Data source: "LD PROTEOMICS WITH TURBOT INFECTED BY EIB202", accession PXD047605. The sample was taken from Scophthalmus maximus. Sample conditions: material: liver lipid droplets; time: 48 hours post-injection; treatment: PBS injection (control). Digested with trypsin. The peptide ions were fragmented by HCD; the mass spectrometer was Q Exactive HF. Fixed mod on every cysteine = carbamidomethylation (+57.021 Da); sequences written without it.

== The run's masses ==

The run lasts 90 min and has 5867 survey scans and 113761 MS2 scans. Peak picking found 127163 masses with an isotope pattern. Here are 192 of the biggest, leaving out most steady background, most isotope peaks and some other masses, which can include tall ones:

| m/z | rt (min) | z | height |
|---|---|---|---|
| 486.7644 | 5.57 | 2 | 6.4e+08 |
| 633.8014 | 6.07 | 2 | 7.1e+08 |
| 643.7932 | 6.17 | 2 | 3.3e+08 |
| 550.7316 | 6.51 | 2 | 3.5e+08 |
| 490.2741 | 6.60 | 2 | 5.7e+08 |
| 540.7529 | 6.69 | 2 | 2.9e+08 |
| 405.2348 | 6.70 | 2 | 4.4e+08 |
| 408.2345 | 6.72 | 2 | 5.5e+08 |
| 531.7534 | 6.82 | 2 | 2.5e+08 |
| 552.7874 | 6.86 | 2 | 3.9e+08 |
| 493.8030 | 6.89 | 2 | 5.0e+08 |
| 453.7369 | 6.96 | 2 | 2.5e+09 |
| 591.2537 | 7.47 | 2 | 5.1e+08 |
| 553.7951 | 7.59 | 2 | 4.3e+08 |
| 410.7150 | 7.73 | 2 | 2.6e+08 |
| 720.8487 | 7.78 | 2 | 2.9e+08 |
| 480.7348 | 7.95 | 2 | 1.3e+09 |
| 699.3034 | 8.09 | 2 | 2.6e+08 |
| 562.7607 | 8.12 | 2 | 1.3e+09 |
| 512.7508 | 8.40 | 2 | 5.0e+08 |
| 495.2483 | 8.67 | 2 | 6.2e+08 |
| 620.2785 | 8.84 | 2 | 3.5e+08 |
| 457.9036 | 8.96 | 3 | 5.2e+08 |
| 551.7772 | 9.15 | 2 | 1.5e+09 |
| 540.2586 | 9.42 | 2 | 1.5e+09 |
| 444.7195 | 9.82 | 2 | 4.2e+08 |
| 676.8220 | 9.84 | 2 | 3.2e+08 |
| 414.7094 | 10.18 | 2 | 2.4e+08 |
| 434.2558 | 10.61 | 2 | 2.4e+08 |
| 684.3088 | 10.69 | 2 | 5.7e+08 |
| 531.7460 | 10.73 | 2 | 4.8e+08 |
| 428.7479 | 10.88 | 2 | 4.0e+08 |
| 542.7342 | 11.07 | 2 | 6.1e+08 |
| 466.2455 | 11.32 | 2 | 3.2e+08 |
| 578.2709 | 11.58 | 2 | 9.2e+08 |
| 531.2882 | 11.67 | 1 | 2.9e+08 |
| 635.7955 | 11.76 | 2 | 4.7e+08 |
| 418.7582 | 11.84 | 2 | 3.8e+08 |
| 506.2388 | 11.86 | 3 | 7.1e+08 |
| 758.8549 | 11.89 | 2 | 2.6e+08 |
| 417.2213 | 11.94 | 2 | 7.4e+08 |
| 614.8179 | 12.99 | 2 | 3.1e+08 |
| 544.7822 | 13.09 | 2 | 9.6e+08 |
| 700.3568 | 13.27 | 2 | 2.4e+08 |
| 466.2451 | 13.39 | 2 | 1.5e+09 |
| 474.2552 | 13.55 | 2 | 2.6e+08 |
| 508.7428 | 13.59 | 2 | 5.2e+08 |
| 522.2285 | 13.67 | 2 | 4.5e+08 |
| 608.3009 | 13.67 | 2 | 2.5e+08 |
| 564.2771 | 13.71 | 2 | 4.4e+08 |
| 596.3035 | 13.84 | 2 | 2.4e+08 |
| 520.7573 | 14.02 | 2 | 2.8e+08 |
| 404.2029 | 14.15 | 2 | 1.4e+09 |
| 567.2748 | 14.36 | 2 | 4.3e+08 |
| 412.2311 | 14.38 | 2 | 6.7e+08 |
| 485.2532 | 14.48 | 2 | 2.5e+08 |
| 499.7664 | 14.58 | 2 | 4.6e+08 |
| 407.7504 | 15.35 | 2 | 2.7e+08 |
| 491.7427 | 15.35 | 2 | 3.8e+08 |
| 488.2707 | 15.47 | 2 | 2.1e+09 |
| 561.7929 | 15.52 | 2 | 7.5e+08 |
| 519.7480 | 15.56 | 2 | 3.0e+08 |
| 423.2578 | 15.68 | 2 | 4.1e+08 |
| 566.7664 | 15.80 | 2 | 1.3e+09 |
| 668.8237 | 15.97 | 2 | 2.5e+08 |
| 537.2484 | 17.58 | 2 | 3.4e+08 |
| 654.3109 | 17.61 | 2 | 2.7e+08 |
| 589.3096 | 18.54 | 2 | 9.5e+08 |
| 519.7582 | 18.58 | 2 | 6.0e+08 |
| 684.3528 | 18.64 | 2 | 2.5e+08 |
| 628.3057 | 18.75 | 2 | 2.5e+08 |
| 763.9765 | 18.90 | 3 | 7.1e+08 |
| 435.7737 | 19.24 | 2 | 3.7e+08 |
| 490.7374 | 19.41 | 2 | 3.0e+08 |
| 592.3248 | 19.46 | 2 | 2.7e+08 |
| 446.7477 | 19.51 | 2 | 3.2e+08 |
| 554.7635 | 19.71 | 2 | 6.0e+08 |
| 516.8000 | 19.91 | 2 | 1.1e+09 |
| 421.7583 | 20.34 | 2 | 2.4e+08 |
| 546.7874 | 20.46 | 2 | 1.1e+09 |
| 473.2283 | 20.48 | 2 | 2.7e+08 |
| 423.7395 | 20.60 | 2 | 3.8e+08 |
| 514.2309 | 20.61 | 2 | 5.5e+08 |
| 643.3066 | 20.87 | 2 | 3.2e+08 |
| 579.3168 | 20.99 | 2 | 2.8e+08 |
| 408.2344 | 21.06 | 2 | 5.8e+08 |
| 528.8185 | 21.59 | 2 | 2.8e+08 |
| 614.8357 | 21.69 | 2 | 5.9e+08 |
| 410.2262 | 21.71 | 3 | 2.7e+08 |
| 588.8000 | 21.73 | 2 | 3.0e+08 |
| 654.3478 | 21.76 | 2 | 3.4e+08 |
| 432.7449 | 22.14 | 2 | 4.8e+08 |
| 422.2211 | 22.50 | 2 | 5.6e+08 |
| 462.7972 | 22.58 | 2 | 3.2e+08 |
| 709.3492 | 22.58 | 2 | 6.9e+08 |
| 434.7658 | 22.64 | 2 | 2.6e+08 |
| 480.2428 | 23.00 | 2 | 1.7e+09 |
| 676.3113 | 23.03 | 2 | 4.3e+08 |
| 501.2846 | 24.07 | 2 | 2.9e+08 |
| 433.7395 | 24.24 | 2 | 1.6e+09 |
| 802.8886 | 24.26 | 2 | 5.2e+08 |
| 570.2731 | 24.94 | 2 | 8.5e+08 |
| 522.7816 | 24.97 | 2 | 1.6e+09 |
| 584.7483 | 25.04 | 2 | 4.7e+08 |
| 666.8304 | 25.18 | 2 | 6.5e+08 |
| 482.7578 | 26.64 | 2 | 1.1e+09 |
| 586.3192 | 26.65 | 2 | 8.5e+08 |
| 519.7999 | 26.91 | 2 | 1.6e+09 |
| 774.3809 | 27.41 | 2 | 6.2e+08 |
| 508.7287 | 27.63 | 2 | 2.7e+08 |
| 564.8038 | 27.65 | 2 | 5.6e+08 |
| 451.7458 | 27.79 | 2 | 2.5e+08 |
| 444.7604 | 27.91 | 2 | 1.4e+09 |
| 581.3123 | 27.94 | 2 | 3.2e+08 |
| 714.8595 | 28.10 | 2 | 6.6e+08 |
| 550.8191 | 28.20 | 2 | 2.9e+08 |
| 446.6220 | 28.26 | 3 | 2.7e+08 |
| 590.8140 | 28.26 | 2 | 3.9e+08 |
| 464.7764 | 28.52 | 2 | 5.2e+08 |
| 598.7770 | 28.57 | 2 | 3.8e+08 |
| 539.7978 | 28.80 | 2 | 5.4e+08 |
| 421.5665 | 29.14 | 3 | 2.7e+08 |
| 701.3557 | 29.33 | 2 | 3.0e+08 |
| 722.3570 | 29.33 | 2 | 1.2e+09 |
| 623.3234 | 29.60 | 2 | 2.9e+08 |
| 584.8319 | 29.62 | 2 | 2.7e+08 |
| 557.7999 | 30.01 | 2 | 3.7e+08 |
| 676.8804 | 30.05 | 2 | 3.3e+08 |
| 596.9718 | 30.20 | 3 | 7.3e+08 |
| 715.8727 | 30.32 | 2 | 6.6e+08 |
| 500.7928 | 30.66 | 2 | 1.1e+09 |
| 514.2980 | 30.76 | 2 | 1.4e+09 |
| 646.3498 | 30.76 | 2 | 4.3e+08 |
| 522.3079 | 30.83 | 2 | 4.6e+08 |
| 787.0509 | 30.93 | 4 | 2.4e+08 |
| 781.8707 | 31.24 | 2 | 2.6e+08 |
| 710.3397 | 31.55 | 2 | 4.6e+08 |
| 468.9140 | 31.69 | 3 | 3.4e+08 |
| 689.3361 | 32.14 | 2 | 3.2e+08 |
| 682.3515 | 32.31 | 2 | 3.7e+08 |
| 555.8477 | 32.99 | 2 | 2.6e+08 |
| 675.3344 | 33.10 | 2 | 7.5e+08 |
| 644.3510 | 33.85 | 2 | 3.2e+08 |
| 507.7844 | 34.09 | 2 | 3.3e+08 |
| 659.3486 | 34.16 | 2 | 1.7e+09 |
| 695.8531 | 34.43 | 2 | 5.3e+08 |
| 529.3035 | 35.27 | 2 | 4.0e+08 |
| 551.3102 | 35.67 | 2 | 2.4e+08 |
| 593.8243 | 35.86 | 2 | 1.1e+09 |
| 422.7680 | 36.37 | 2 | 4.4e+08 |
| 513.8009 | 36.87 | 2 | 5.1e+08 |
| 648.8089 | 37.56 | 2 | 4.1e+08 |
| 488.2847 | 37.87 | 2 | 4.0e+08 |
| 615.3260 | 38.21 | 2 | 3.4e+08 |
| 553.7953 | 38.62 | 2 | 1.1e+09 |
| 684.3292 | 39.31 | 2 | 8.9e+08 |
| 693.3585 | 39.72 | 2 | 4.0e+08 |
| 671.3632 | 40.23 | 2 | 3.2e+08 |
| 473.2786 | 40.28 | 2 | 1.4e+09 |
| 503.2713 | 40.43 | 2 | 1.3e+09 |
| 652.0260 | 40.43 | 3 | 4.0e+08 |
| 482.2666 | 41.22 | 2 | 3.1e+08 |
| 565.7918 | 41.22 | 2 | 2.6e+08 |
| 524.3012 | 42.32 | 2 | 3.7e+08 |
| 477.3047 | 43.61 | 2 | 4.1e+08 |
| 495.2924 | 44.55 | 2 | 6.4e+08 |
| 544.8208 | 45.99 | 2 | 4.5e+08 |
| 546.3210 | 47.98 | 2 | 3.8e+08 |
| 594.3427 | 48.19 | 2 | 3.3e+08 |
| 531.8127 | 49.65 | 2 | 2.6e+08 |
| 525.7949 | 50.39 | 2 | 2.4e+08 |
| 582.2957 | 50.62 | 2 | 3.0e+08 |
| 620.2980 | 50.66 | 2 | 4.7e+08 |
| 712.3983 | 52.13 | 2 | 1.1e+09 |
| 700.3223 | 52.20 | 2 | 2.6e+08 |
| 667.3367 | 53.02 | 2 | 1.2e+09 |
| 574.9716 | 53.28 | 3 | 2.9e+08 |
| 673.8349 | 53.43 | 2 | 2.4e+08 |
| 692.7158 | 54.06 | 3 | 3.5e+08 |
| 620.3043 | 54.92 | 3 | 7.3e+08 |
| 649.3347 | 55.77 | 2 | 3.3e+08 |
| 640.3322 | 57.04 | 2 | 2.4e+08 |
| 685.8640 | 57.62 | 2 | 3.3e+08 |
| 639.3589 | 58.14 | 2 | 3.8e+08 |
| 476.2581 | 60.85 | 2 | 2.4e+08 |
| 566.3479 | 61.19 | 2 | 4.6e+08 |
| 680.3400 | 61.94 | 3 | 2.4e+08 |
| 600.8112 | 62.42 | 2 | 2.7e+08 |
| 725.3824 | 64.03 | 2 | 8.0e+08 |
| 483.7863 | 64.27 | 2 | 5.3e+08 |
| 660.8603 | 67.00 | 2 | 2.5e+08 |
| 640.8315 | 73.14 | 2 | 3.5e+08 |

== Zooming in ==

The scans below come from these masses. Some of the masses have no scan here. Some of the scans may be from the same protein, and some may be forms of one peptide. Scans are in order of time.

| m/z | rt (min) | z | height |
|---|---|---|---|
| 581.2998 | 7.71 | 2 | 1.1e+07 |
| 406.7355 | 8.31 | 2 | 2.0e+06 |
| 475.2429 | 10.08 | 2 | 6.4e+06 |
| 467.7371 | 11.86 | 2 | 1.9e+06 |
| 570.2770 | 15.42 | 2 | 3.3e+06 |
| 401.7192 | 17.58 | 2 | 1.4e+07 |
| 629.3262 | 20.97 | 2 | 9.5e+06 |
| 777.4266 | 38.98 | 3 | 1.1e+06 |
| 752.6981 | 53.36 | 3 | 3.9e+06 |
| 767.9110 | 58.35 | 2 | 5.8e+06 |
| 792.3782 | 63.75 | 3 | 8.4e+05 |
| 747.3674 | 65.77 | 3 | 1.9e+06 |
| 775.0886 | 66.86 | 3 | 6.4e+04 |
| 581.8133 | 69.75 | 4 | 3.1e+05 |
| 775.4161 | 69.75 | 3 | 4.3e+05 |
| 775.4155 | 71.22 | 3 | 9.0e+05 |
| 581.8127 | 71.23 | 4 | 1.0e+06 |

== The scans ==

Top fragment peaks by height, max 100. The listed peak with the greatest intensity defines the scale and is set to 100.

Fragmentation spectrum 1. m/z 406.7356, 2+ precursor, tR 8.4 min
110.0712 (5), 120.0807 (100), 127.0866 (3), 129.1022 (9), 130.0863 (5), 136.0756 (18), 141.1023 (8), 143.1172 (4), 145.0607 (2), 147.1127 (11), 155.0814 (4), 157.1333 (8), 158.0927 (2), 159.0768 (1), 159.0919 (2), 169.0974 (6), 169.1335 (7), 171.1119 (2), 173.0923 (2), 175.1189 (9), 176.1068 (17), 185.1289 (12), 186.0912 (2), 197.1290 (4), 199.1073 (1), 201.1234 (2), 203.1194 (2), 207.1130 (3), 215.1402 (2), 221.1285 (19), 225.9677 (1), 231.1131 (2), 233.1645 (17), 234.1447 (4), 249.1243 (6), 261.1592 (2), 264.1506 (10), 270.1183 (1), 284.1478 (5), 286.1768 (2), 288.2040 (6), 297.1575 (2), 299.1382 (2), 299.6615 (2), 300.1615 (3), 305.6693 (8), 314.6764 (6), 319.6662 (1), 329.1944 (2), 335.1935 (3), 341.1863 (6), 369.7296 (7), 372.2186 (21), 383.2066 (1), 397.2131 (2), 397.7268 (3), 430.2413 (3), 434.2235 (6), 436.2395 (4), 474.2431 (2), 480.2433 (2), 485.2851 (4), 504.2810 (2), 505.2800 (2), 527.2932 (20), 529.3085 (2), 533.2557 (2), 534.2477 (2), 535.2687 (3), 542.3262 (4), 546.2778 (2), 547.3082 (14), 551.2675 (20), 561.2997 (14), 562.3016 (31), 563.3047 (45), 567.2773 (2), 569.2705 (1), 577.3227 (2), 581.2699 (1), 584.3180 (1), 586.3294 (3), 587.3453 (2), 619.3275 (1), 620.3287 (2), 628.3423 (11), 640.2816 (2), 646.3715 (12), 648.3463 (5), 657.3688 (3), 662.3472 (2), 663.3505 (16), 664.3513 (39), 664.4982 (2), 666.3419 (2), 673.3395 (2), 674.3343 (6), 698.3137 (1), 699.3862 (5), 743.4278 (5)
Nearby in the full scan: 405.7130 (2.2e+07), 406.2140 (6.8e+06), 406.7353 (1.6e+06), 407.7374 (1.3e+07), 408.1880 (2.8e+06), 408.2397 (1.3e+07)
Labelled peaks: 175.1189 [y1+ +R], 329.1944 [y3+ +GP], 430.2413 [y4+ +T], 527.2932 [y5+ +P], 264.1506 [y5++], 628.3423 [y6+ +T], 314.6764 [y6++], 699.3862 [y7+ +A], 185.1289 [b2+ +LA], 286.1768 [b3+ +T], 158.0927 [y1-NH3+], 207.1130 [y4-NH3++], 305.6693 [y6-H2O++], 341.1863 [y7-H2O++], 157.1333 [a2+], 397.7268 [precursor-H2O++]
Candidate: LATPTGPR
Confidence: 0.98
Source protein: Dihydrolipoamide acetyltransferase component of pyruvate dehydrogenase complex (PDHX, A0A8D3CVG5)

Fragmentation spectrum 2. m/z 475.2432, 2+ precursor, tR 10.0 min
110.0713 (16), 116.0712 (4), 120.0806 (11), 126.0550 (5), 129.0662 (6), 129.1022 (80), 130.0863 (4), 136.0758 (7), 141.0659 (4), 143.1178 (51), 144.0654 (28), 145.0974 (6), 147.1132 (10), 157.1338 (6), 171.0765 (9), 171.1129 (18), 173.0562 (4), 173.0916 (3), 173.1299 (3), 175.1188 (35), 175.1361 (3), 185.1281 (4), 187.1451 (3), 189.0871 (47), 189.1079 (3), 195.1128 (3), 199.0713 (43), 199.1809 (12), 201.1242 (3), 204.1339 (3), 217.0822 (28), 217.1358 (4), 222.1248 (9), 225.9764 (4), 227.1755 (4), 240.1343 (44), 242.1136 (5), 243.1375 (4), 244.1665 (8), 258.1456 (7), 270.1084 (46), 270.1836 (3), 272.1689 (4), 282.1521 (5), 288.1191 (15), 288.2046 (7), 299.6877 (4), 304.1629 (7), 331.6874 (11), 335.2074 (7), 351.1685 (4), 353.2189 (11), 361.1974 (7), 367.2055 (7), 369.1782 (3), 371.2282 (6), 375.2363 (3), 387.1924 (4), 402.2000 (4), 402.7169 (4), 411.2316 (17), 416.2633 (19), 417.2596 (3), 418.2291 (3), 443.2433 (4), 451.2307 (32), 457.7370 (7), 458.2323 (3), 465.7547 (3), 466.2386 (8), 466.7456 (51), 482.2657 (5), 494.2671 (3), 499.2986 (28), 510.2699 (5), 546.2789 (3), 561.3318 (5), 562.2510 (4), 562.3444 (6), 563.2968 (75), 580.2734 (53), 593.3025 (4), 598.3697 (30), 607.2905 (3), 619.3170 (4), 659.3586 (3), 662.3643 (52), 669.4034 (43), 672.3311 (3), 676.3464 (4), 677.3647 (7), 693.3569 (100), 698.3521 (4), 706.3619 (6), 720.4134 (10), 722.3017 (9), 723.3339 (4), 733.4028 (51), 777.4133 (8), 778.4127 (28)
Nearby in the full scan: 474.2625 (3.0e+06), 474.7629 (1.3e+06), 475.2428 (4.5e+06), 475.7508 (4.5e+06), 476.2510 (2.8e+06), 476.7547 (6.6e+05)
Labelled peaks: 175.1188 [y1+ +R], 288.2046 [y2+ +L], 416.2633 [y3+ +Q], 563.2968 [y4+ +M(ox)], 282.1521 [y4++], 662.3643 [y5+ +V], 331.6874 [y5++], 733.4028 [y6+ +A], 367.2055 [y6++], 217.0822 [b2+ +DT], 288.1191 [b3+ +A], 387.1924 [b4+ +V], 499.2986 [y4-CH4SO+], 598.3697 [y5-CH4SO+], 299.6877 [y5-CH4SO++], 669.4034 [y6-CH4SO+], 335.2074 [y6-CH4SO++], 199.0713 [b2-H2O+], 270.1084 [b3-H2O+], 369.1782 [b4-H2O+], 189.0871 [a2+], 443.2433 [precursor-CH4SO++], 466.2386 [precursor-H2O++]
Candidate: DTAVM(ox)QLR
Confidence: 0.99
Source protein: Coatomer subunit alpha (F2P81_000299, A0A6A4TGF0)

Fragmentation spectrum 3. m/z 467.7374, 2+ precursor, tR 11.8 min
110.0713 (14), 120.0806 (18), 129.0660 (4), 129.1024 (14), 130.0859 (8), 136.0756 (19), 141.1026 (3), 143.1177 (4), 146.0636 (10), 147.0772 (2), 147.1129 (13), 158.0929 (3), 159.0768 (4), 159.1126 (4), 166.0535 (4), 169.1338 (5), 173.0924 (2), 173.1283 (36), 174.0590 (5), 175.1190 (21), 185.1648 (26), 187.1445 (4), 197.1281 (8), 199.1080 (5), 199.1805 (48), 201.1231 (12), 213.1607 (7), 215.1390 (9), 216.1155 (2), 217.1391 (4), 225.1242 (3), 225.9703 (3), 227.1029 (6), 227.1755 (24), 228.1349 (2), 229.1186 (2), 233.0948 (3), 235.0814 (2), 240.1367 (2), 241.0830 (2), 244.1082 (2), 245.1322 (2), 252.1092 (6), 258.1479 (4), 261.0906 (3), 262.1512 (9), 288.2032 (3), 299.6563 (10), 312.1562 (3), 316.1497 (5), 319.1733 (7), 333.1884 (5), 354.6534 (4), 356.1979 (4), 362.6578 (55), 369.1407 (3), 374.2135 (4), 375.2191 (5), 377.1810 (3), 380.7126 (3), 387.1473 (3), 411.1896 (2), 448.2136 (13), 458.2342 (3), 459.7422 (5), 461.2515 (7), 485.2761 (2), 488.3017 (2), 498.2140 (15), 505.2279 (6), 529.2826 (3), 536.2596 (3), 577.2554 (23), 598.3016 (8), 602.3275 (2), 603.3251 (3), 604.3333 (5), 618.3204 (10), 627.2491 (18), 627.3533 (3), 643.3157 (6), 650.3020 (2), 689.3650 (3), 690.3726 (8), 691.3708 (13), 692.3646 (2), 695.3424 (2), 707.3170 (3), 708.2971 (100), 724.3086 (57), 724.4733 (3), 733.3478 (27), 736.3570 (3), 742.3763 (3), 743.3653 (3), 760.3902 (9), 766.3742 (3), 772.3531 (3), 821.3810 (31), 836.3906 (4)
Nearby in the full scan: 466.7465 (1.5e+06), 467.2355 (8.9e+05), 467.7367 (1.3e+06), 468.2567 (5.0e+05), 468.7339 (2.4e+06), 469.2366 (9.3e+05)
Labelled peaks: 175.1190 [y1+ +R], 262.1512 [y2+ +S], 319.1733 [y3+ +G], 448.2136 [y4+ +E], 577.2554 [y5+ +E], 708.2971 [y6+ +M], 354.6534 [y6++], 821.3810 [y7+ +L], 411.1896 [y7++], 227.1755 [b2+ +IL], 158.0929 [y1-NH3+], 199.1805 [a2+]
Candidate: ILMEEGSR
Confidence: 0.99
Source protein: Dihydrolipoamide acetyltransferase component of pyruvate dehydrogenase complex (PDHX, A0A8D3CVG5)

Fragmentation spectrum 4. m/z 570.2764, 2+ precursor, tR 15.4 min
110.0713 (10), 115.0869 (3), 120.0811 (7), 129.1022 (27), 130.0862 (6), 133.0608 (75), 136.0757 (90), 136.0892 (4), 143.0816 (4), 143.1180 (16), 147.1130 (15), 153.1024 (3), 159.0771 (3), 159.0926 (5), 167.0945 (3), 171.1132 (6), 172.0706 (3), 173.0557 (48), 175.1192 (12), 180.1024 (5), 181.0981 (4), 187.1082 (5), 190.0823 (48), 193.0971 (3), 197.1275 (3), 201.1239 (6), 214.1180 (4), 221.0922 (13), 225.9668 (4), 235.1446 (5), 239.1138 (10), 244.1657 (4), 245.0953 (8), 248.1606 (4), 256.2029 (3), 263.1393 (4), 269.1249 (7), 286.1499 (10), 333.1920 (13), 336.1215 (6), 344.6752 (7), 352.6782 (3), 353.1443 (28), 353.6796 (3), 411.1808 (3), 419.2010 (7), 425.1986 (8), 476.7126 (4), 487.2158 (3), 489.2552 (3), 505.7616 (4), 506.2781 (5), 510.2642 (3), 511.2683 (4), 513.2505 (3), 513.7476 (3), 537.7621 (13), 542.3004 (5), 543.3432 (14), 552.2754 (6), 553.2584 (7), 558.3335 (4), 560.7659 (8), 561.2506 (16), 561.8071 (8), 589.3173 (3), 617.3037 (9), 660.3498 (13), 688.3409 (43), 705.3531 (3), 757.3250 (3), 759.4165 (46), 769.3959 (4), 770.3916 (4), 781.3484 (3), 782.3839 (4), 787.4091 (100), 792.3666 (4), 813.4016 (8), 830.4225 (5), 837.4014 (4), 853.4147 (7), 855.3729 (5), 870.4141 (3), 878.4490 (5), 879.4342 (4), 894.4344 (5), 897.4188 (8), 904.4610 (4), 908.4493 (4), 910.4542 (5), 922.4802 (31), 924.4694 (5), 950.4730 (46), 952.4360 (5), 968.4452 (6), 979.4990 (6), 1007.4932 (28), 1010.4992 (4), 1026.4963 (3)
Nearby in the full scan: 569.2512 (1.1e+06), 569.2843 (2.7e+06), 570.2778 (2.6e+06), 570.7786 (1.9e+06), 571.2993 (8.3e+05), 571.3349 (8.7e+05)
Labelled peaks: 133.0608 [y1+ +N], 190.0823 [y2+ +G], 353.1443 [y3+ +Y], 1010.4992 [y9+], 286.1499 [b2+ +ER], 617.3037 [b5+ +PAY], 688.3409 [b6+ +A], 344.6752 [b6++], 787.4091 [b7+ +V], 950.4730 [b8+ +Y], 1007.4932 [b9+ +G], 172.0706 [y2-H2O+], 173.0557 [y2-NH3+], 336.1215 [y3-NH3+], 269.1249 [b2-NH3+], 769.3959 [b7-H2O+], 660.3498 [a6+], 759.4165 [a7+], 922.4802 [a8+], 979.4990 [a9+], 143.1180 [internal-AV-CO], 171.1132 [internal-AV], 193.0971 [internal-YG-CO], 221.0922 [internal-YG], 235.1446 [internal-VY-CO], 263.1393 [internal-VY], 136.0757 [imm. Y]
Candidate: ERPAYAVYGN
Confidence: 0.99
Source protein: Coatomer subunit alpha (F2P81_000299, A0A6A4TGF0)

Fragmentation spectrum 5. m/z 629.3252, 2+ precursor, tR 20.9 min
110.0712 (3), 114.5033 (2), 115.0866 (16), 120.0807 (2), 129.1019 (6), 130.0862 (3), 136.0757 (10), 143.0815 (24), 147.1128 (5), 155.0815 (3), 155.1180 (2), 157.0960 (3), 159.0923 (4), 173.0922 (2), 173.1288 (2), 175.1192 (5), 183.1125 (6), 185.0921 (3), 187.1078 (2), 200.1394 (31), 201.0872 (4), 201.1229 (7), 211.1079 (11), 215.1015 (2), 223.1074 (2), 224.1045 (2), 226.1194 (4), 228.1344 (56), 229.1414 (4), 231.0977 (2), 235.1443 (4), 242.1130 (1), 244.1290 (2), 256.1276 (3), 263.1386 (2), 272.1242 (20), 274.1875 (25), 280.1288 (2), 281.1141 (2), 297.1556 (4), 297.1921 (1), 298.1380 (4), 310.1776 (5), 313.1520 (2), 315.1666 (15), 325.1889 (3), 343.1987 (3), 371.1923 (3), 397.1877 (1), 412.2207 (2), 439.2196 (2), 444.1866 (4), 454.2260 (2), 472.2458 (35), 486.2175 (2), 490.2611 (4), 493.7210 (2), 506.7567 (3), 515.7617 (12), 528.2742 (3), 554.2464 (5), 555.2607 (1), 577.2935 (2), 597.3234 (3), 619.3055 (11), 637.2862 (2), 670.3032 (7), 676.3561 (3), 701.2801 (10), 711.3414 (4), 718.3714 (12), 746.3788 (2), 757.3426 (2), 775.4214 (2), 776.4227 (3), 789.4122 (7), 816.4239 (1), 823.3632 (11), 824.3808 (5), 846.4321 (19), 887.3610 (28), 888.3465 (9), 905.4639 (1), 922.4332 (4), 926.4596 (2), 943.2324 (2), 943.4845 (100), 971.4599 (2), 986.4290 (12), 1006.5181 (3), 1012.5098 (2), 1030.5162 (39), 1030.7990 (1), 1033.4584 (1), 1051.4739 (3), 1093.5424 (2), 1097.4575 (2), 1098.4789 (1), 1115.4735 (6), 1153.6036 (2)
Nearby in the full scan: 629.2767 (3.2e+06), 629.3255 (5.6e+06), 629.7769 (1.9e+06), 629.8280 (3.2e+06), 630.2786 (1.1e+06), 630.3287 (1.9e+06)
Labelled peaks: 175.1192 [y1+ +R], 274.1875 [y2+ +V], 490.2611 [y4+ +TD], 619.3055 [y5+ +E], 718.3714 [y6+ +V], 789.4122 [y7+ +A], 846.4321 [y8+ +G], 943.4845 [y9+ +P], 472.2458 [y9++], 1030.5162 [y10+ +S], 515.7617 [y10++], 228.1344 [b2+ +NL], 315.1666 [b3+ +S], 412.2207 [b4+ +P], 926.4596 [y9-NH3+], 1012.5098 [y10-H2O+], 506.7567 [y10-H2O++], 211.1079 [b2-NH3+], 297.1556 [b3-H2O+], 298.1380 [b3-NH3+], 200.1394 [a2+], 155.0815 [internal-PG], 157.0960 [internal-SP-CO], 173.1288 [internal-LS-CO], 183.1125 [internal-LS-H2O], 185.0921 [internal-SP], 187.1078 [internal-DV-CO], 201.1229 [internal-LS], 215.1015 [internal-DV], 224.1045 [internal-SPG-H2O], 226.1194 [internal-PGA], 231.0977 [internal-ET], 242.1130 [internal-SPG], 313.1520 [internal-SPGA], 325.1889 [internal-PGAV]
Candidate: NLSPGAVETDVR
Confidence: 0.99
Source protein: Coatomer subunit alpha (F2P81_000299, A0A6A4TGF0)
Likely co-fragmented peptide: AAEVWM(ox)DEYK (2+), giving 143.0815 [b2+], 147.1128 [y1+], 272.1242 [b3+], 310.1776 [y2+], 371.1923 [b4+], 439.2196 [y3+], 554.2464 [y4+], 701.2801 [y5+], 887.3610 [y6+], 986.4290 [y7+], 1115.4735 [y8+]

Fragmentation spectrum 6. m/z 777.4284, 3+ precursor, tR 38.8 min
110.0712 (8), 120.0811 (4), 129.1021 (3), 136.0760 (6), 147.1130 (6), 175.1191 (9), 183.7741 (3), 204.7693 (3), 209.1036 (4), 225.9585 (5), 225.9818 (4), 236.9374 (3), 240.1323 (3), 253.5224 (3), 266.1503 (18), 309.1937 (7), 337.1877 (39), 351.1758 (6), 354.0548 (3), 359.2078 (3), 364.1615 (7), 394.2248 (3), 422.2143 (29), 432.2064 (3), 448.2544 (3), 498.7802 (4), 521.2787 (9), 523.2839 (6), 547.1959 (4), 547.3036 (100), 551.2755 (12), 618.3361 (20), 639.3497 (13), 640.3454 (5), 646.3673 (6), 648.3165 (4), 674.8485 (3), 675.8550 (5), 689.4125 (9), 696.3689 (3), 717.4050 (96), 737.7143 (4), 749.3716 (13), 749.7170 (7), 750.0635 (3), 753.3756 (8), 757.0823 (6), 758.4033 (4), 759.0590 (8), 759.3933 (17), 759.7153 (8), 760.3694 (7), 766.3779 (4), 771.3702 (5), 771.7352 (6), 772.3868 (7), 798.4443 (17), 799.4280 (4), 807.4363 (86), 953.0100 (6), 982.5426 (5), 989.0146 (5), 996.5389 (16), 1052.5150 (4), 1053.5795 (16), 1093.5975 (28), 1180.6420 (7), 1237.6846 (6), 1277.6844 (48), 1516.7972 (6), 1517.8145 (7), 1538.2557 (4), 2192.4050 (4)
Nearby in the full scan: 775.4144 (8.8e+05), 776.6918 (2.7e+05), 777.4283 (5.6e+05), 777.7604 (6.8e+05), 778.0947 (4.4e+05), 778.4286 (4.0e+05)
Labelled peaks: 175.1191 [y1+ +R], 798.4443 [y8+], 996.5389 [y10+ +PT], 498.7802 [y10++], 1093.5975 [y11+ +P], 547.3036 [y11++], 1180.6420 [y12+ +S], 1277.6844 [y13+ +P], 639.3497 [y13++], 1516.7972 [y16+ +PAA], 807.4363 [y17++ +P], 209.1036 [b2+ +HA], 351.1758 [b4+ +AA], 422.2143 [b5+ +A], 618.3361 [b7+ +PV], 717.4050 [b8+ +V], 359.2078 [b8++], 982.5426 [b11+ +PPA], 1053.5795 [b12+ +A], 1237.6846 [b14+ +PS], 689.4125 [a8+], 771.7352 [precursor-NH3+++], 240.1323 [internal-AAP], 266.1503 [internal-PPA], 337.1877 [internal-PPAA], 110.0712 [imm. H]
Candidate: HAAAAPVVPPAAPSPPTPATSGPLR
Confidence: 0.99
Source protein: Dihydrolipoamide acetyltransferase component of pyruvate dehydrogenase complex (PDHX, A0A8D3CVG5)

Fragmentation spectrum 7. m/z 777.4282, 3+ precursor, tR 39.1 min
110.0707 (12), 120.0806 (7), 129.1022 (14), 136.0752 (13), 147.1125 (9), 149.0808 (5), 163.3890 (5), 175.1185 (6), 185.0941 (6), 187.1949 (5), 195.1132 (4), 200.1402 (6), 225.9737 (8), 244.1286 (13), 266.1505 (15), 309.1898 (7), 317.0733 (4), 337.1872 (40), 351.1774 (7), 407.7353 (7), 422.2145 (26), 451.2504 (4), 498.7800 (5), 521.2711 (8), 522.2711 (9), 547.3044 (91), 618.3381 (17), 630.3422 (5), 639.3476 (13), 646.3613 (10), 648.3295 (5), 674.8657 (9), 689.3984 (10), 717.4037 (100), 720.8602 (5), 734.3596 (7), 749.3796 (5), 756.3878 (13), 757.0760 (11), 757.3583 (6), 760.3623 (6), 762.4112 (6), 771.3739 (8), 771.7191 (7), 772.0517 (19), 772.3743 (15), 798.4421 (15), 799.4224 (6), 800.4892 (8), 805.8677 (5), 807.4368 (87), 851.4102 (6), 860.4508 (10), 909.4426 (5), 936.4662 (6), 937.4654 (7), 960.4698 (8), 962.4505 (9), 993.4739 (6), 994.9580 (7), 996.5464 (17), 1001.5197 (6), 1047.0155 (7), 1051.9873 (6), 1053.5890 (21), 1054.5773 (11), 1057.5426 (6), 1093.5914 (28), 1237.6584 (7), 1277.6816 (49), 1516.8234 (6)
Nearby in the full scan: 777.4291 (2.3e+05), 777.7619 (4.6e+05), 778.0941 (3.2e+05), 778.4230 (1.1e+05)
Same precursor as scan 6 and at about the same time. Shared peaks include scan 6's y10+, y10++, y11+, y11++, y13+, y13++, y16+ and y17++.
Labelled peaks: 175.1185 [y1+ +R], 798.4421 [y8+], 996.5464 [y10+ +PT], 498.7800 [y10++], 1093.5914 [y11+ +P], 547.3044 [y11++], 1277.6816 [y13+ +PS], 639.3476 [y13++], 674.8657 [y14++ +A], 1516.8234 [y16+ +PA], 807.4368 [y17++ +P], 351.1774 [b4+], 422.2145 [b5+ +A], 618.3381 [b7+ +PV], 717.4037 [b8+ +V], 407.7353 [b9++ +P], 1053.5890 [b12+ +PAA], 1237.6584 [b14+ +PS], 630.3422 [y13-H2O++], 185.0941 [internal-PS], 195.1132 [internal-PP], 266.1505 [internal-PPA], 337.1872 [internal-PPAA], 521.2711 [internal-PPAAPS], 110.0707 [imm. H]
Candidate: HAAAAPVVPPAAPSPPTPATSGPLR
Confidence: 0.90
Source protein: Dihydrolipoamide acetyltransferase component of pyruvate dehydrogenase complex (PDHX, A0A8D3CVG5)

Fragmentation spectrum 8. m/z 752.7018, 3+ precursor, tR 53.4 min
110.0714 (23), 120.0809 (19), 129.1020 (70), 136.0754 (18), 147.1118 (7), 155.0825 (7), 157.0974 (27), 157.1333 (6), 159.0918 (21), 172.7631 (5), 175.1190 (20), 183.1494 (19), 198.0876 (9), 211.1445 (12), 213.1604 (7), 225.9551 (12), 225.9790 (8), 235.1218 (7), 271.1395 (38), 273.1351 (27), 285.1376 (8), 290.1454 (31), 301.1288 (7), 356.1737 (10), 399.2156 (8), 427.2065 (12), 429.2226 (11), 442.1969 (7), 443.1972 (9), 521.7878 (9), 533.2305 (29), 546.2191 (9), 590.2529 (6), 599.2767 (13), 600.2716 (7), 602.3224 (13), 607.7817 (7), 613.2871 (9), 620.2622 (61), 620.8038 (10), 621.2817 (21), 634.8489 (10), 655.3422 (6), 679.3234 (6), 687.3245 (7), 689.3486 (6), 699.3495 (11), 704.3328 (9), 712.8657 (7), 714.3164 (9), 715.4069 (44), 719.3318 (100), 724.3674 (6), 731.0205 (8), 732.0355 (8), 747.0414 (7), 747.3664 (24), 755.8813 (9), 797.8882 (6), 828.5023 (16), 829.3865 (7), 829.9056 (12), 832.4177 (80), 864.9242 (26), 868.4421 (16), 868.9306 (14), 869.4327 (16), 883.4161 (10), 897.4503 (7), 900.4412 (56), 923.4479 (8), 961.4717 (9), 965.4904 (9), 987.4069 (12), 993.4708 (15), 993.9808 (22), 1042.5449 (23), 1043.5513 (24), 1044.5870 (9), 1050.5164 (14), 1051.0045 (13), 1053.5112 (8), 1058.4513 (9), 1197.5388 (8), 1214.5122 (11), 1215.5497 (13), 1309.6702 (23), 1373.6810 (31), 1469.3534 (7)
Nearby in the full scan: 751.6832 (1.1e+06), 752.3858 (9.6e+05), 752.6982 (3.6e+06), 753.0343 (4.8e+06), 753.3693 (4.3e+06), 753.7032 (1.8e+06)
Labelled peaks: 175.1190 [y1+ +R], 290.1454 [y2+ +D], 533.2305 [y5+ +GAD], 620.2622 [y6+ +S], 719.3318 [y7+ +V], 832.4177 [y8+ +I], 1042.5449 [y10+ +PL], 521.7878 [y10++], 1373.6810 [y13+ +PSM(ox)], 755.8813 [y14++ +H], 864.9242 [y16++ +AF], 900.4412 [y17++ +A], 993.4708 [y18++ +W], 1050.5164 [y19++ +N], 157.0974 [b2+ +GV], 271.1395 [b3+ +N], 883.4161 [b8+], 607.7817 [b11++ +PSM(ox)], 1309.6702 [y13-CH4SO+], 747.3664 [y14-NH3++], 868.4421 [y17-CH4SO++], 704.3328 [b13-NH3++], 129.1020 [a2+], 183.1494 [internal-PL-CO], 211.1445 [internal-PL], 213.1604 [internal-IV], 273.1351 [internal-NW-CO], 301.1288 [internal-NW], 356.1737 [internal-AFH], 427.2065 [internal-AAFH], 110.0714 [imm. H], 120.0809 [imm. F], 159.0918 [imm. W], 993.9808 [y18++ isotope], 1043.5513 [y10+ isotope]
Candidate: GVNWAAFHPSM(ox)PLIVSGADDR
Confidence: 0.99
Source protein: Coatomer subunit alpha (F2P81_000299, A0A6A4TGF0)

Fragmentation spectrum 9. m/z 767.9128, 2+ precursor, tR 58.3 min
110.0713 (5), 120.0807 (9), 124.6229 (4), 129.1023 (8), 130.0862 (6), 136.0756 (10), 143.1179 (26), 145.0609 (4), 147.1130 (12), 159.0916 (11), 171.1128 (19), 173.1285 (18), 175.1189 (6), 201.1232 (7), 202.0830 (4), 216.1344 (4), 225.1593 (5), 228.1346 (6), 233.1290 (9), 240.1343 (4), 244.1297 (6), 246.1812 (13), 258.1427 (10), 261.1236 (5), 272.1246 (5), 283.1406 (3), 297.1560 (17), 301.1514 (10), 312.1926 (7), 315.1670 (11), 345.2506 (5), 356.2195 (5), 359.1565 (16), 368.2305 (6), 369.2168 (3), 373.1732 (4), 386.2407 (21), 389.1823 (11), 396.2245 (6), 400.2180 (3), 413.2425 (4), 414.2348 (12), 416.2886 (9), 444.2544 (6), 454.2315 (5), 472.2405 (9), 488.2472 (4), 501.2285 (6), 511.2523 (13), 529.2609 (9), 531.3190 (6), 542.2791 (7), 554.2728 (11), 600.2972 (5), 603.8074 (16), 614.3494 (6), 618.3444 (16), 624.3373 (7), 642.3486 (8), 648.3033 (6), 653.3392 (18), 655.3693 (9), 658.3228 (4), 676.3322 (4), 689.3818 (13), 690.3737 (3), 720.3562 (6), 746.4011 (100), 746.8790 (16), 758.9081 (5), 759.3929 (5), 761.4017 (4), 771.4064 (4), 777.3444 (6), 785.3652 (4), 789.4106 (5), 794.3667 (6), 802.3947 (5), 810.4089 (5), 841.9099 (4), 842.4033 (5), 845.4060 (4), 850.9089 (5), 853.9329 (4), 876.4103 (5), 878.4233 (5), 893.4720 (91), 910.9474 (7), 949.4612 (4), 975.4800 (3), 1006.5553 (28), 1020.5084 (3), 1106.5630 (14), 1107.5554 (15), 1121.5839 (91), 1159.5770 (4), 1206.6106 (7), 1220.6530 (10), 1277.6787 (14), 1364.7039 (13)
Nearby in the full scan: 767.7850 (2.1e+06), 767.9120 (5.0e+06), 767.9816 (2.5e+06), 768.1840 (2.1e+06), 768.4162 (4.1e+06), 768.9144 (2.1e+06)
Labelled peaks: 147.1130 [y1+ +K], 246.1812 [y2+ +V], 345.2506 [y3+ +V], 416.2886 [y4+ +A], 531.3190 [y5+ +D], 618.3444 [y6+ +S], 689.3818 [y7+ +A], 746.4011 [y8+ +G], 893.4720 [y9+ +F], 1006.5553 [y10+ +L], 1121.5839 [y11+ +D], 1220.6530 [y12+ +V], 1277.6787 [y13+ +G], 1364.7039 [y14+ +S], 171.1128 [b2+ +GL], 258.1427 [b3+ +S], 315.1670 [b4+ +G], 414.2348 [b5+ +V], 529.2609 [b6+ +D], 642.3486 [b7+ +L], 789.4106 [b8+ +F], 129.1023 [y1-H2O+], 130.0862 [y1-NH3+], 240.1343 [b3-H2O+], 297.1560 [b4-H2O+], 396.2245 [b5-H2O+], 511.2523 [b6-H2O+], 624.3373 [b7-H2O+], 771.4064 [b8-H2O+], 143.1179 [a2+], 386.2407 [a5+], 614.3494 [a7+], 758.9081 [precursor-H2O++], 759.3929 [precursor-NH3++], 145.0609 [internal-SG], 173.1285 [internal-LS-CO], 201.1232 [internal-LS], 244.1297 [internal-SGV], 272.1246 [internal-GVD], 359.1565 [internal-SGVD], 373.1732 [internal-SDAV], 120.0807 [imm. F]
Candidate: GLSGVDLFGASDAVVK
Confidence: 0.99
Source protein: Coatomer subunit alpha (F2P81_000299, A0A6A4TGF0)

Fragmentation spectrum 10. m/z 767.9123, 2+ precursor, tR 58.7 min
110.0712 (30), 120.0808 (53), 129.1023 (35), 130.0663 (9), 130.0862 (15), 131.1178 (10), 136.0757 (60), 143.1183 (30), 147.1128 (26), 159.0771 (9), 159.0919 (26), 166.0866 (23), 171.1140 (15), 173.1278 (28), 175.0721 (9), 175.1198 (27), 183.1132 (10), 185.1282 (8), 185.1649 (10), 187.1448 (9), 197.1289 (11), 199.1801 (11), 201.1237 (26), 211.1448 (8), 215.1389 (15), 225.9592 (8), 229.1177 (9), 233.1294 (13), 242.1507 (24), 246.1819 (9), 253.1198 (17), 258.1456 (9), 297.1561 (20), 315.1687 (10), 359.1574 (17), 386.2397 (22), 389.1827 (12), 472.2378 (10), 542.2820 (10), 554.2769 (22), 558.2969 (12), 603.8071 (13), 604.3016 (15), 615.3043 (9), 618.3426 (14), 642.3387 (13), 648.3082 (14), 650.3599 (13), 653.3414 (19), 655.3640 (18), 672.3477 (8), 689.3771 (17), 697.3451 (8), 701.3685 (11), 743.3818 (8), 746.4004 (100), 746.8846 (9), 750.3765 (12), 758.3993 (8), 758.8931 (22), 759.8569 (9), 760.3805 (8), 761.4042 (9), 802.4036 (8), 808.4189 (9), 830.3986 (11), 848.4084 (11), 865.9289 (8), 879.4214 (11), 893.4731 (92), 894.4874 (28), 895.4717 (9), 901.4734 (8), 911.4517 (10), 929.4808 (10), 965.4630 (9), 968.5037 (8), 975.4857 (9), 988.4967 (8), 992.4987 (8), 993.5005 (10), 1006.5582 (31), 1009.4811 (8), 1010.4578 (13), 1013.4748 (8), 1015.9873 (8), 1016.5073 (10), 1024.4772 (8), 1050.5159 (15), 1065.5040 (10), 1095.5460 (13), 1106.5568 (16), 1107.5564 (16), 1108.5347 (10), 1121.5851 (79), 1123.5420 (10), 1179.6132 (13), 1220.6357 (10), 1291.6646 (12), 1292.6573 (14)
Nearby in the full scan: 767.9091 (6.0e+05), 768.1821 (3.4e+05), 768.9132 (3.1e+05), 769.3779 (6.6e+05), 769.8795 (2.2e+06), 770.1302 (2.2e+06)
Same precursor as scan 9 and at about the same time. Shared peaks include scan 9's y2+, y6+, y7+, y8+, y9+, y10+, y11+ and y12+.
Labelled peaks: 147.1128 [y1+ +K], 246.1819 [y2+ +V], 618.3426 [y6+], 689.3771 [y7+ +A], 746.4004 [y8+ +G], 893.4731 [y9+ +F], 1006.5582 [y10+ +L], 1121.5851 [y11+ +D], 1220.6357 [y12+ +V], 171.1140 [b2+ +GL], 258.1456 [b3+ +S], 315.1687 [b4+ +G], 642.3387 [b7+ +VDL], 129.1023 [y1-H2O+], 130.0862 [y1-NH3+], 672.3477 [y7-NH3+], 297.1561 [b4-H2O+], 143.1183 [a2+], 758.8931 [precursor-H2O++], 359.1574 [internal-SGVD], 120.0808 [imm. F]
Candidate: GLSGVDLFGASDAVVK
Confidence: 0.99
Source protein: Coatomer subunit alpha (F2P81_000299, A0A6A4TGF0)

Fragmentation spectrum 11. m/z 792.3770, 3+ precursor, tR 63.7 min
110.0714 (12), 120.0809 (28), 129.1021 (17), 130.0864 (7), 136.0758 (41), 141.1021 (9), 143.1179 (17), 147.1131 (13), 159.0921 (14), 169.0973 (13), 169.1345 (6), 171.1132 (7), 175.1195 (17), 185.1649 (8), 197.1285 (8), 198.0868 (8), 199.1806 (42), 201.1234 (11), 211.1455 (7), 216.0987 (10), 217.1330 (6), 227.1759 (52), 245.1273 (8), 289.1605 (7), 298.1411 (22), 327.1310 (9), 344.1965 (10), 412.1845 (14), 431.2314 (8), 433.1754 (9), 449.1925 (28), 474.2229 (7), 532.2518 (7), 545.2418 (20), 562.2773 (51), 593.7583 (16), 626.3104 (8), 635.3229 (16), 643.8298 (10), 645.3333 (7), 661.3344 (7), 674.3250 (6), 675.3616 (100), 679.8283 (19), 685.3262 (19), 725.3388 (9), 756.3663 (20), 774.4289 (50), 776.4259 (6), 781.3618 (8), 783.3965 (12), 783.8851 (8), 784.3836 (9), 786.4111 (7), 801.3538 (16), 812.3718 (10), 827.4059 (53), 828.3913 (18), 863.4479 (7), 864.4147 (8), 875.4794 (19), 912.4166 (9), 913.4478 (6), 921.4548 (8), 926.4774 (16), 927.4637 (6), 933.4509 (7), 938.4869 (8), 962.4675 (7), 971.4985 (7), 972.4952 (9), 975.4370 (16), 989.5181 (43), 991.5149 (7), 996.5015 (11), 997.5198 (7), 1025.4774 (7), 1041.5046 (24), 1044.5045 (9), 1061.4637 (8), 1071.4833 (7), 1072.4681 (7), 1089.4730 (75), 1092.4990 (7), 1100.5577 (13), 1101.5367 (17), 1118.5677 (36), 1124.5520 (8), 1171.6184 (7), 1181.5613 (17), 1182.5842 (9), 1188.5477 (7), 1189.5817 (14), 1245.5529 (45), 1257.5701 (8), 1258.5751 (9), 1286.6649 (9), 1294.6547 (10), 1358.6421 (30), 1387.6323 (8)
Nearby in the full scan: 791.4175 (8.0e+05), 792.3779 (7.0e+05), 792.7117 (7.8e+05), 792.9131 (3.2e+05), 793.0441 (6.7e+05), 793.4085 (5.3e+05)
Labelled peaks: 175.1195 [y1+ +R], 289.1605 [y2+ +N], 449.1925 [y3+ +C], 562.2773 [y4+ +L], 675.3616 [y5+ +L], 774.4289 [y6+ +V], 875.4794 [y7+ +T], 989.5181 [y8+ +N], 1118.5677 [y9+ +E], 1189.5817 [y10+ +A], 1286.6649 [y11+ +P], 643.8298 [y11++], 245.1273 [b2+ +FP], 344.1965 [b3+ +V], 725.3388 [b6+ +FSM(ox)], 812.3718 [b7+ +S], 975.4370 [b8+ +Y], 1089.4730 [b9+ +N], 1257.5701 [b11+ +PA], 545.2418 [y4-NH3+], 971.4985 [y8-H2O+], 972.4952 [y8-NH3+], 1100.5577 [y9-H2O+], 1101.5367 [y9-NH3+], 635.3229 [y11-NH3++], 661.3344 [b6-CH4SO+], 1025.4774 [b9-CH4SO+], 217.1330 [a2+], 141.1021 [internal-PA-CO], 169.0973 [internal-PA], 169.1345 [internal-PV-CO], 197.1285 [internal-PV], 198.0868 [internal-NT-H2O], 199.1806 [internal-LL-CO], 201.1234 [internal-TV], 216.0987 [internal-NT], 227.1759 [internal-LL], 298.1411 [internal-PAE], 412.1845 [internal-NPAE], 431.2314 [internal-PVFS], 120.0809 [imm. F], 136.0758 [imm. Y], 1258.5751 [b11+ isotope]
Candidate: FPVFSM(ox)SYNPAENTVLLCNR
Confidence: 0.99
Source protein: Coatomer subunit alpha (F2P81_000299, A0A6A4TGF0)

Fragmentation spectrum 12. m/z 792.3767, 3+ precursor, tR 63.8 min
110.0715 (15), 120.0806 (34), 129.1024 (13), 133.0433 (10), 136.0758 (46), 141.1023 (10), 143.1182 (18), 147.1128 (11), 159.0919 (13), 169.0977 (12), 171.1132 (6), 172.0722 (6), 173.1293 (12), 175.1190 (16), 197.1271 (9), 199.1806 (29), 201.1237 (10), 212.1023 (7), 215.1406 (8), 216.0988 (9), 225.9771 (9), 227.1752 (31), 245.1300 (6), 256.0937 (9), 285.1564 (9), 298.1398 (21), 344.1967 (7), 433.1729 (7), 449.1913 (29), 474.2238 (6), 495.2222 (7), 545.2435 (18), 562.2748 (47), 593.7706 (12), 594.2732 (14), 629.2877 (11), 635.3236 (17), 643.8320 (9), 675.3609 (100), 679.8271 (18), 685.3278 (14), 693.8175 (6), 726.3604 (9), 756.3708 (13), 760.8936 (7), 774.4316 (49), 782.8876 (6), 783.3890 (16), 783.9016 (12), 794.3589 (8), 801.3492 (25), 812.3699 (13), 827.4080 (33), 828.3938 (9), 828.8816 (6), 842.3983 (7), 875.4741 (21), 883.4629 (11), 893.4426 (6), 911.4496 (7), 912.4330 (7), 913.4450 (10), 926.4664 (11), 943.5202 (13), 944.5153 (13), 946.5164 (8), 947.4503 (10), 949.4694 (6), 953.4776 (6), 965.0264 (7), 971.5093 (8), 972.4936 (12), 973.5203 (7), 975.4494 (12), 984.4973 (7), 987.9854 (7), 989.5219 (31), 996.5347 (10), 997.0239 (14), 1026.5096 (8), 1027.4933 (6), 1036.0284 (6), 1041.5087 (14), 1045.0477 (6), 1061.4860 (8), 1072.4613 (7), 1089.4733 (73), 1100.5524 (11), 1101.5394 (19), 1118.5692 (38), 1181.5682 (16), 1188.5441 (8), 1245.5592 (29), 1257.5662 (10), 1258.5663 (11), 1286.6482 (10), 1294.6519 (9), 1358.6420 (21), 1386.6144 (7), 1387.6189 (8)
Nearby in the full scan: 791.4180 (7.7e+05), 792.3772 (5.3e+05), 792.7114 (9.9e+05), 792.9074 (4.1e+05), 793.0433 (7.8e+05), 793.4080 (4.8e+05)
Same precursor as scan 11 and at about the same time. Shared peaks include scan 11's y4+, y5+, y6+, y7+, y8+, y9+, y11+ and y11++.
Labelled peaks: 175.1190 [y1+ +R], 449.1913 [y3+ +CN], 562.2748 [y4+ +L], 675.3609 [y5+ +L], 774.4316 [y6+ +V], 875.4741 [y7+ +T], 989.5219 [y8+ +N], 1118.5692 [y9+ +E], 1286.6482 [y11+ +PA], 643.8320 [y11++], 245.1300 [b2+ +FP], 344.1967 [b3+ +V], 812.3699 [b7+], 1089.4733 [b9+ +YN], 1257.5662 [b11+ +PA], 1386.6144 [b12+ +E], 545.2435 [y4-NH3+], 971.5093 [y8-H2O+], 972.4936 [y8-NH3+], 1100.5524 [y9-H2O+], 1101.5394 [y9-NH3+], 635.3236 [y11-NH3++], 794.3589 [b7-H2O+], 1072.4613 [b9-NH3+], 141.1023 [internal-PA-CO], 169.0977 [internal-PA], 173.1293 [internal-TV-CO], 197.1271 [internal-PV], 199.1806 [internal-LL-CO], 201.1237 [internal-TV], 212.1023 [internal-NP], 216.0988 [internal-NT], 227.1752 [internal-LL], 298.1398 [internal-PAE], 120.0806 [imm. F], 133.0433 [imm. C(cam)], 136.0758 [imm. Y], 1258.5663 [b11+ isotope], 1387.6189 [b12+ isotope]
Candidate: FPVFSM(ox)SYNPAENTVLLCNR
Confidence: 0.98
Source protein: Coatomer subunit alpha (F2P81_000299, A0A6A4TGF0)

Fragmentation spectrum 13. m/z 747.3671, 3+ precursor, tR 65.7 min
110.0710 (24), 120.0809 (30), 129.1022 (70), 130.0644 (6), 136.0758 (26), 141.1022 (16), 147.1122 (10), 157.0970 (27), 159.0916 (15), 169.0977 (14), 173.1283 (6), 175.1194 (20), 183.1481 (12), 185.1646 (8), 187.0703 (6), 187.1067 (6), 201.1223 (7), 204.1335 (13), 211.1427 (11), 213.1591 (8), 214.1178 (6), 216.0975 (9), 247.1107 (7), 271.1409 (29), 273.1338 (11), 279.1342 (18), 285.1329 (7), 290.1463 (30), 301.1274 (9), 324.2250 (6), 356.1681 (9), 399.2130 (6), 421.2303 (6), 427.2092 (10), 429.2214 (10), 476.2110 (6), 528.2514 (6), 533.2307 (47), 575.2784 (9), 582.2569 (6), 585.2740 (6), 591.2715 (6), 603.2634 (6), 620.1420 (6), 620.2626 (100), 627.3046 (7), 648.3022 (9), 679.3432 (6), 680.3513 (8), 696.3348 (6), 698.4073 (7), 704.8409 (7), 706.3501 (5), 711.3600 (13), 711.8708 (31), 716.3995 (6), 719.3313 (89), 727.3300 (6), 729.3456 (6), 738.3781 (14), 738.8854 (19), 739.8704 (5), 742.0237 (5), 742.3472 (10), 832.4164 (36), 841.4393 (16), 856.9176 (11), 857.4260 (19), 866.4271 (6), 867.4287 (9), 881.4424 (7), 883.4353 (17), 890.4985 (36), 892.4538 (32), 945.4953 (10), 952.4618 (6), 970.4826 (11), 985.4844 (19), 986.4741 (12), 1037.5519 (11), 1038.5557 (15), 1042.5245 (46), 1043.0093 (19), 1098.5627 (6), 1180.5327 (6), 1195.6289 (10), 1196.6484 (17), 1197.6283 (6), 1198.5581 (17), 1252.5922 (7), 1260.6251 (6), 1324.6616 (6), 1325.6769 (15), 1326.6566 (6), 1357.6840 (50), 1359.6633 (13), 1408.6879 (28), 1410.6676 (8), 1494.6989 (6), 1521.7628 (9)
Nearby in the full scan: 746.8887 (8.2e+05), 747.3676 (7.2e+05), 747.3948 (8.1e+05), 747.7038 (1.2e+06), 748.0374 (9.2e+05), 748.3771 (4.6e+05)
Relative to scan 8, the neutral mass is about 16.00 Da lighter. Recurring here: scan 8's b2+, b3+, y1+, y2+, y5+, y6+, y7+ and y8+. Moved by the same mass, divided by the ion's charge: scan 8's y13+ to 1357.6840, y16++ to 856.9176, y17++ to 892.4538, y18++ to 985.4844.
Labelled peaks: 175.1194 [y1+ +R], 290.1463 [y2+ +D], 476.2110 [y4+ +AD], 533.2307 [y5+ +G], 620.2626 [y6+ +S], 719.3313 [y7+ +V], 832.4164 [y8+ +I], 945.4953 [y9+ +L], 1260.6251 [y12+ +SMP], 1357.6840 [y13+ +P], 679.3432 [y13++], 856.9176 [y16++ +AFH], 892.4538 [y17++ +A], 985.4844 [y18++ +W], 157.0970 [b2+ +GV], 271.1409 [b3+ +N], 528.2514 [b5+ +WA], 1198.5581 [b11+], 648.3022 [b12++ +P], 1408.6879 [b13+ +L], 704.8409 [b13++], 1521.7628 [b14+ +I], 729.3456 [b7-NH3+], 1180.5327 [b11-H2O+], 591.2715 [b11-NH3++], 696.3348 [b13-NH3++], 129.1022 [a2+], 169.0977 [internal-VS-H2O], 183.1481 [internal-PL-CO], 185.1646 [internal-IV-CO], 187.0703 [internal-AD], 187.1067 [internal-VS], 211.1427 [internal-PL], 213.1591 [internal-IV], 214.1178 [internal-VN], 216.0975 [internal-SGA], 273.1338 [internal-NW-CO], 285.1329 [internal-FH], 301.1274 [internal-NW], 427.2092 [internal-AAFH], 110.0710 [imm. H], 120.0809 [imm. F], 159.0916 [imm. W], 857.4260 [y16++ isotope]
Candidate: GVNWAAFHPSMPLIVSGADDR
Confidence: 0.99
Source protein: Coatomer subunit alpha (F2P81_000299, A0A6A4TGF0)

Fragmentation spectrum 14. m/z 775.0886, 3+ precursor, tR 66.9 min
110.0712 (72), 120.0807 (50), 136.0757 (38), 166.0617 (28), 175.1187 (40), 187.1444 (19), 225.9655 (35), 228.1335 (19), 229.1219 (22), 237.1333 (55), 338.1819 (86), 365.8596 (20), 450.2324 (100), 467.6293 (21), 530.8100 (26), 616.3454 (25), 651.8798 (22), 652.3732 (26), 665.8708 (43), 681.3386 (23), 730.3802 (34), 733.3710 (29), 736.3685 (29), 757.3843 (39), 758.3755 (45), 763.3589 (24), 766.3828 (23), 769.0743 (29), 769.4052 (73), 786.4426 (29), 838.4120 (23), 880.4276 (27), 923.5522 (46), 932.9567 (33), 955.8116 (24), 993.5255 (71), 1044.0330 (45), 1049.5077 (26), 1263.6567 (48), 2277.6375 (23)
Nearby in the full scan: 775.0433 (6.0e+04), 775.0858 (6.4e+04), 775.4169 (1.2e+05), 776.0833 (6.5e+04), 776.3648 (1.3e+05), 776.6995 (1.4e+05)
Labelled peaks: 175.1187 [y1+ +R], 338.1819 [y2+ +Y], 880.4276 [y6+], 993.5255 [y7+ +I], 1263.6567 [y10+ +NGV], 757.3843 [y12++ +LH], 923.5522 [b8+], 530.8100 [b9++ +H], 616.3454 [b11++ +NG], 665.8708 [b12++ +V], 786.4426 [b14++ +IQ], 237.1333 [b2-NH3+], 769.0743 [precursor-H2O+++], 769.4052 [precursor-NH3+++], 110.0712 [imm. H], 136.0757 [imm. Y]
Candidate: RPWVLASLHNGVIQLWDYR
Confidence: 0.98
Source protein: Coatomer subunit alpha (F2P81_000299, A0A6A4TGF0)

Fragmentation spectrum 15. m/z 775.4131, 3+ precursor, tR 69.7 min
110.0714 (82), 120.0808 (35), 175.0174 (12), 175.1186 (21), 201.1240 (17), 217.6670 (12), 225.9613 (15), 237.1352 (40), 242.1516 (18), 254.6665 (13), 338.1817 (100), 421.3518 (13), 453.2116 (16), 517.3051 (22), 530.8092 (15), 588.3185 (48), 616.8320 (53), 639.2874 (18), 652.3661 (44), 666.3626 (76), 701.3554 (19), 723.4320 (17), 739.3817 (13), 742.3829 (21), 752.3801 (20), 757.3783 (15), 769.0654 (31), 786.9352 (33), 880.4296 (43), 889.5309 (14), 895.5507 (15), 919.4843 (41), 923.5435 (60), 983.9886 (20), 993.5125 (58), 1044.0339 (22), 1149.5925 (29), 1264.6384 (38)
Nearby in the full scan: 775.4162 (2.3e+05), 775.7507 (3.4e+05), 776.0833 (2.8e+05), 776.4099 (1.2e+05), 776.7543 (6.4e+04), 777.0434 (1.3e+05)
Against scan 14, the neutral mass is about 0.97 Da heavier. The peaks in common include scan 14's b8+, b9++, y1+, y2+, y6+ and y7+. Shifted by that mass, divided by the ion's charge: scan 14's b11++ to 616.8320, b12++ to 666.3626, b14++ to 786.9352, y10+ to 1264.6384.
Labelled peaks: 175.1186 [y1+ +R], 338.1817 [y2+ +Y], 453.2116 [y3+ +D], 639.2874 [y4+ +W], 880.4296 [y6+ +QL], 993.5125 [y7+ +I], 1264.6384 [y10+ +N(deam)GV], 723.4320 [b6+], 923.5435 [b8+ +SL], 530.8092 [b9++ +H], 588.3185 [b10++ +N(deam)], 616.8320 [b11++ +G], 666.3626 [b12++ +V], 786.9352 [b14++ +IQ], 237.1352 [b2-NH3+], 895.5507 [a8+], 201.1240 [internal-SL], 242.1516 [internal-IQ], 110.0714 [imm. H]
Candidate: RPWVLASLHN(deam)GVIQLWDYR
Confidence: 0.99
Source protein: Coatomer subunit alpha (F2P81_000299, A0A6A4TGF0)

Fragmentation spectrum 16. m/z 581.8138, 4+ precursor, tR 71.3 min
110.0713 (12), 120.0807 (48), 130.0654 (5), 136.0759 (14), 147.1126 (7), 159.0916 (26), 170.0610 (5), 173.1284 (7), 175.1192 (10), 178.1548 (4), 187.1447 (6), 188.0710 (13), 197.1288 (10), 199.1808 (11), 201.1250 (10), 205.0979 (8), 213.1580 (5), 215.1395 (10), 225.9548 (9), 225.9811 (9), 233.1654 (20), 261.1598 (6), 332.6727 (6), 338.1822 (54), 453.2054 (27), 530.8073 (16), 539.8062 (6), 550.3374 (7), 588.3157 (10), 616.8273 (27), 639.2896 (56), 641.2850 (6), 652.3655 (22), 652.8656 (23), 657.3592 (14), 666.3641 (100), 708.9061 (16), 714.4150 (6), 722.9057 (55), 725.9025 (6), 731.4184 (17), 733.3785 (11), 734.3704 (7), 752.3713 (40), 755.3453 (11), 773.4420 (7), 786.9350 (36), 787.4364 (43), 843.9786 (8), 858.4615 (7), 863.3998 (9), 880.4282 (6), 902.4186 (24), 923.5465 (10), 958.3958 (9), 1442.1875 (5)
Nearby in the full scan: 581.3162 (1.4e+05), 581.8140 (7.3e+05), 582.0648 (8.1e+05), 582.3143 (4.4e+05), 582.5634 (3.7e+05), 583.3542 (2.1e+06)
The same neutral mass as scan 15, in a different charge state, but 2 min later. Recurring here: scan 15's b11++, b12++, b14++, y1+, y2+, y3+, y4+ and y6+.
Labelled peaks: 175.1192 [y1+ +R], 338.1822 [y2+ +Y], 453.2054 [y3+ +D], 639.2896 [y4+ +W], 752.3713 [y5+ +L], 880.4282 [y6+ +Q], 923.5465 [b8+], 530.8073 [b9++ +H], 588.3157 [b10++ +N(deam)], 616.8273 [b11++ +G], 666.3641 [b12++ +V], 722.9057 [b13++ +I], 786.9350 [b14++ +Q], 734.3704 [y5-H2O+], 863.3998 [y6-NH3+], 657.3592 [b12-H2O++], 173.1284 [internal-SL-CO], 201.1250 [internal-SL], 213.1580 [internal-VL], 110.0713 [imm. H], 136.0759 [imm. Y], 159.0916 [imm. W], 787.4364 [b14++ isotope]
Candidate: RPWVLASLHN(deam)GVIQLWDYR
Confidence: 0.98
Source protein: Coatomer subunit alpha (F2P81_000299, A0A6A4TGF0)

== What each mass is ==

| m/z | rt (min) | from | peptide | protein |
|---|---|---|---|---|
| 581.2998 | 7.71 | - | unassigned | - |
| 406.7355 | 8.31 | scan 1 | LATPTGPR | PDHX |
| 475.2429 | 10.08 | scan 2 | DTAVM(ox)QLR | Coatomer subunit alpha (A0A6A4TGF0) |
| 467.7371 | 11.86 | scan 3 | ILMEEGSR | PDHX |
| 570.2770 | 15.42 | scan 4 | ERPAYAVYGN | Coatomer subunit alpha (A0A6A4TGF0) |
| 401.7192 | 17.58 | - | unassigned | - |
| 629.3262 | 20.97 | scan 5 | NLSPGAVETDVR | Coatomer subunit alpha (A0A6A4TGF0) |
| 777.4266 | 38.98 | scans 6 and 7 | HAAAAPVVPPAAPSPPTPATSGPLR | PDHX |
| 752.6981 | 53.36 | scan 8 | GVNWAAFHPSM(ox)PLIVSGADDR | Coatomer subunit alpha (A0A6A4TGF0) |
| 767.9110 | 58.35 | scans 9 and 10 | GLSGVDLFGASDAVVK | Coatomer subunit alpha (A0A6A4TGF0) |
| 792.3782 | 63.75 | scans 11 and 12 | FPVFSM(ox)SYNPAENTVLLCNR | Coatomer subunit alpha (A0A6A4TGF0) |
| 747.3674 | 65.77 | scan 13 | GVNWAAFHPSMPLIVSGADDR | Coatomer subunit alpha (A0A6A4TGF0) |
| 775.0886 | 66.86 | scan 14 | RPWVLASLHNGVIQLWDYR | Coatomer subunit alpha (A0A6A4TGF0) |
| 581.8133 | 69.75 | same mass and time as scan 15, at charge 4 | RPWVLASLHN(deam)GVIQLWDYR | Coatomer subunit alpha (A0A6A4TGF0) |
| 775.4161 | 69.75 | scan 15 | RPWVLASLHN(deam)GVIQLWDYR | Coatomer subunit alpha (A0A6A4TGF0) |
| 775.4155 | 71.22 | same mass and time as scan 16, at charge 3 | RPWVLASLHN(deam)GVIQLWDYR | Coatomer subunit alpha (A0A6A4TGF0) |
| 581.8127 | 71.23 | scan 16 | RPWVLASLHN(deam)GVIQLWDYR | Coatomer subunit alpha (A0A6A4TGF0) |

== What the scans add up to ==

- Scans 1, 3, 6 and 7: 3 peptides of Dihydrolipoamide acetyltransferase component of pyruvate dehydrogenase complex (PDHX, A0A8D3CVG5). These scans cover residues 130-137, 176-200 and 218-225 of its 514 residues.
- Scans 2, 4, 5, 8, 9, 10, 11, 12, 13, 14, 15 and 16: 7 peptides of Coatomer subunit alpha (F2P81_000299, A0A6A4TGF0). These scans cover residues 21-39, 171-198, 207-227, 322-331, 351-358 and 363-382 of its 1966 residues.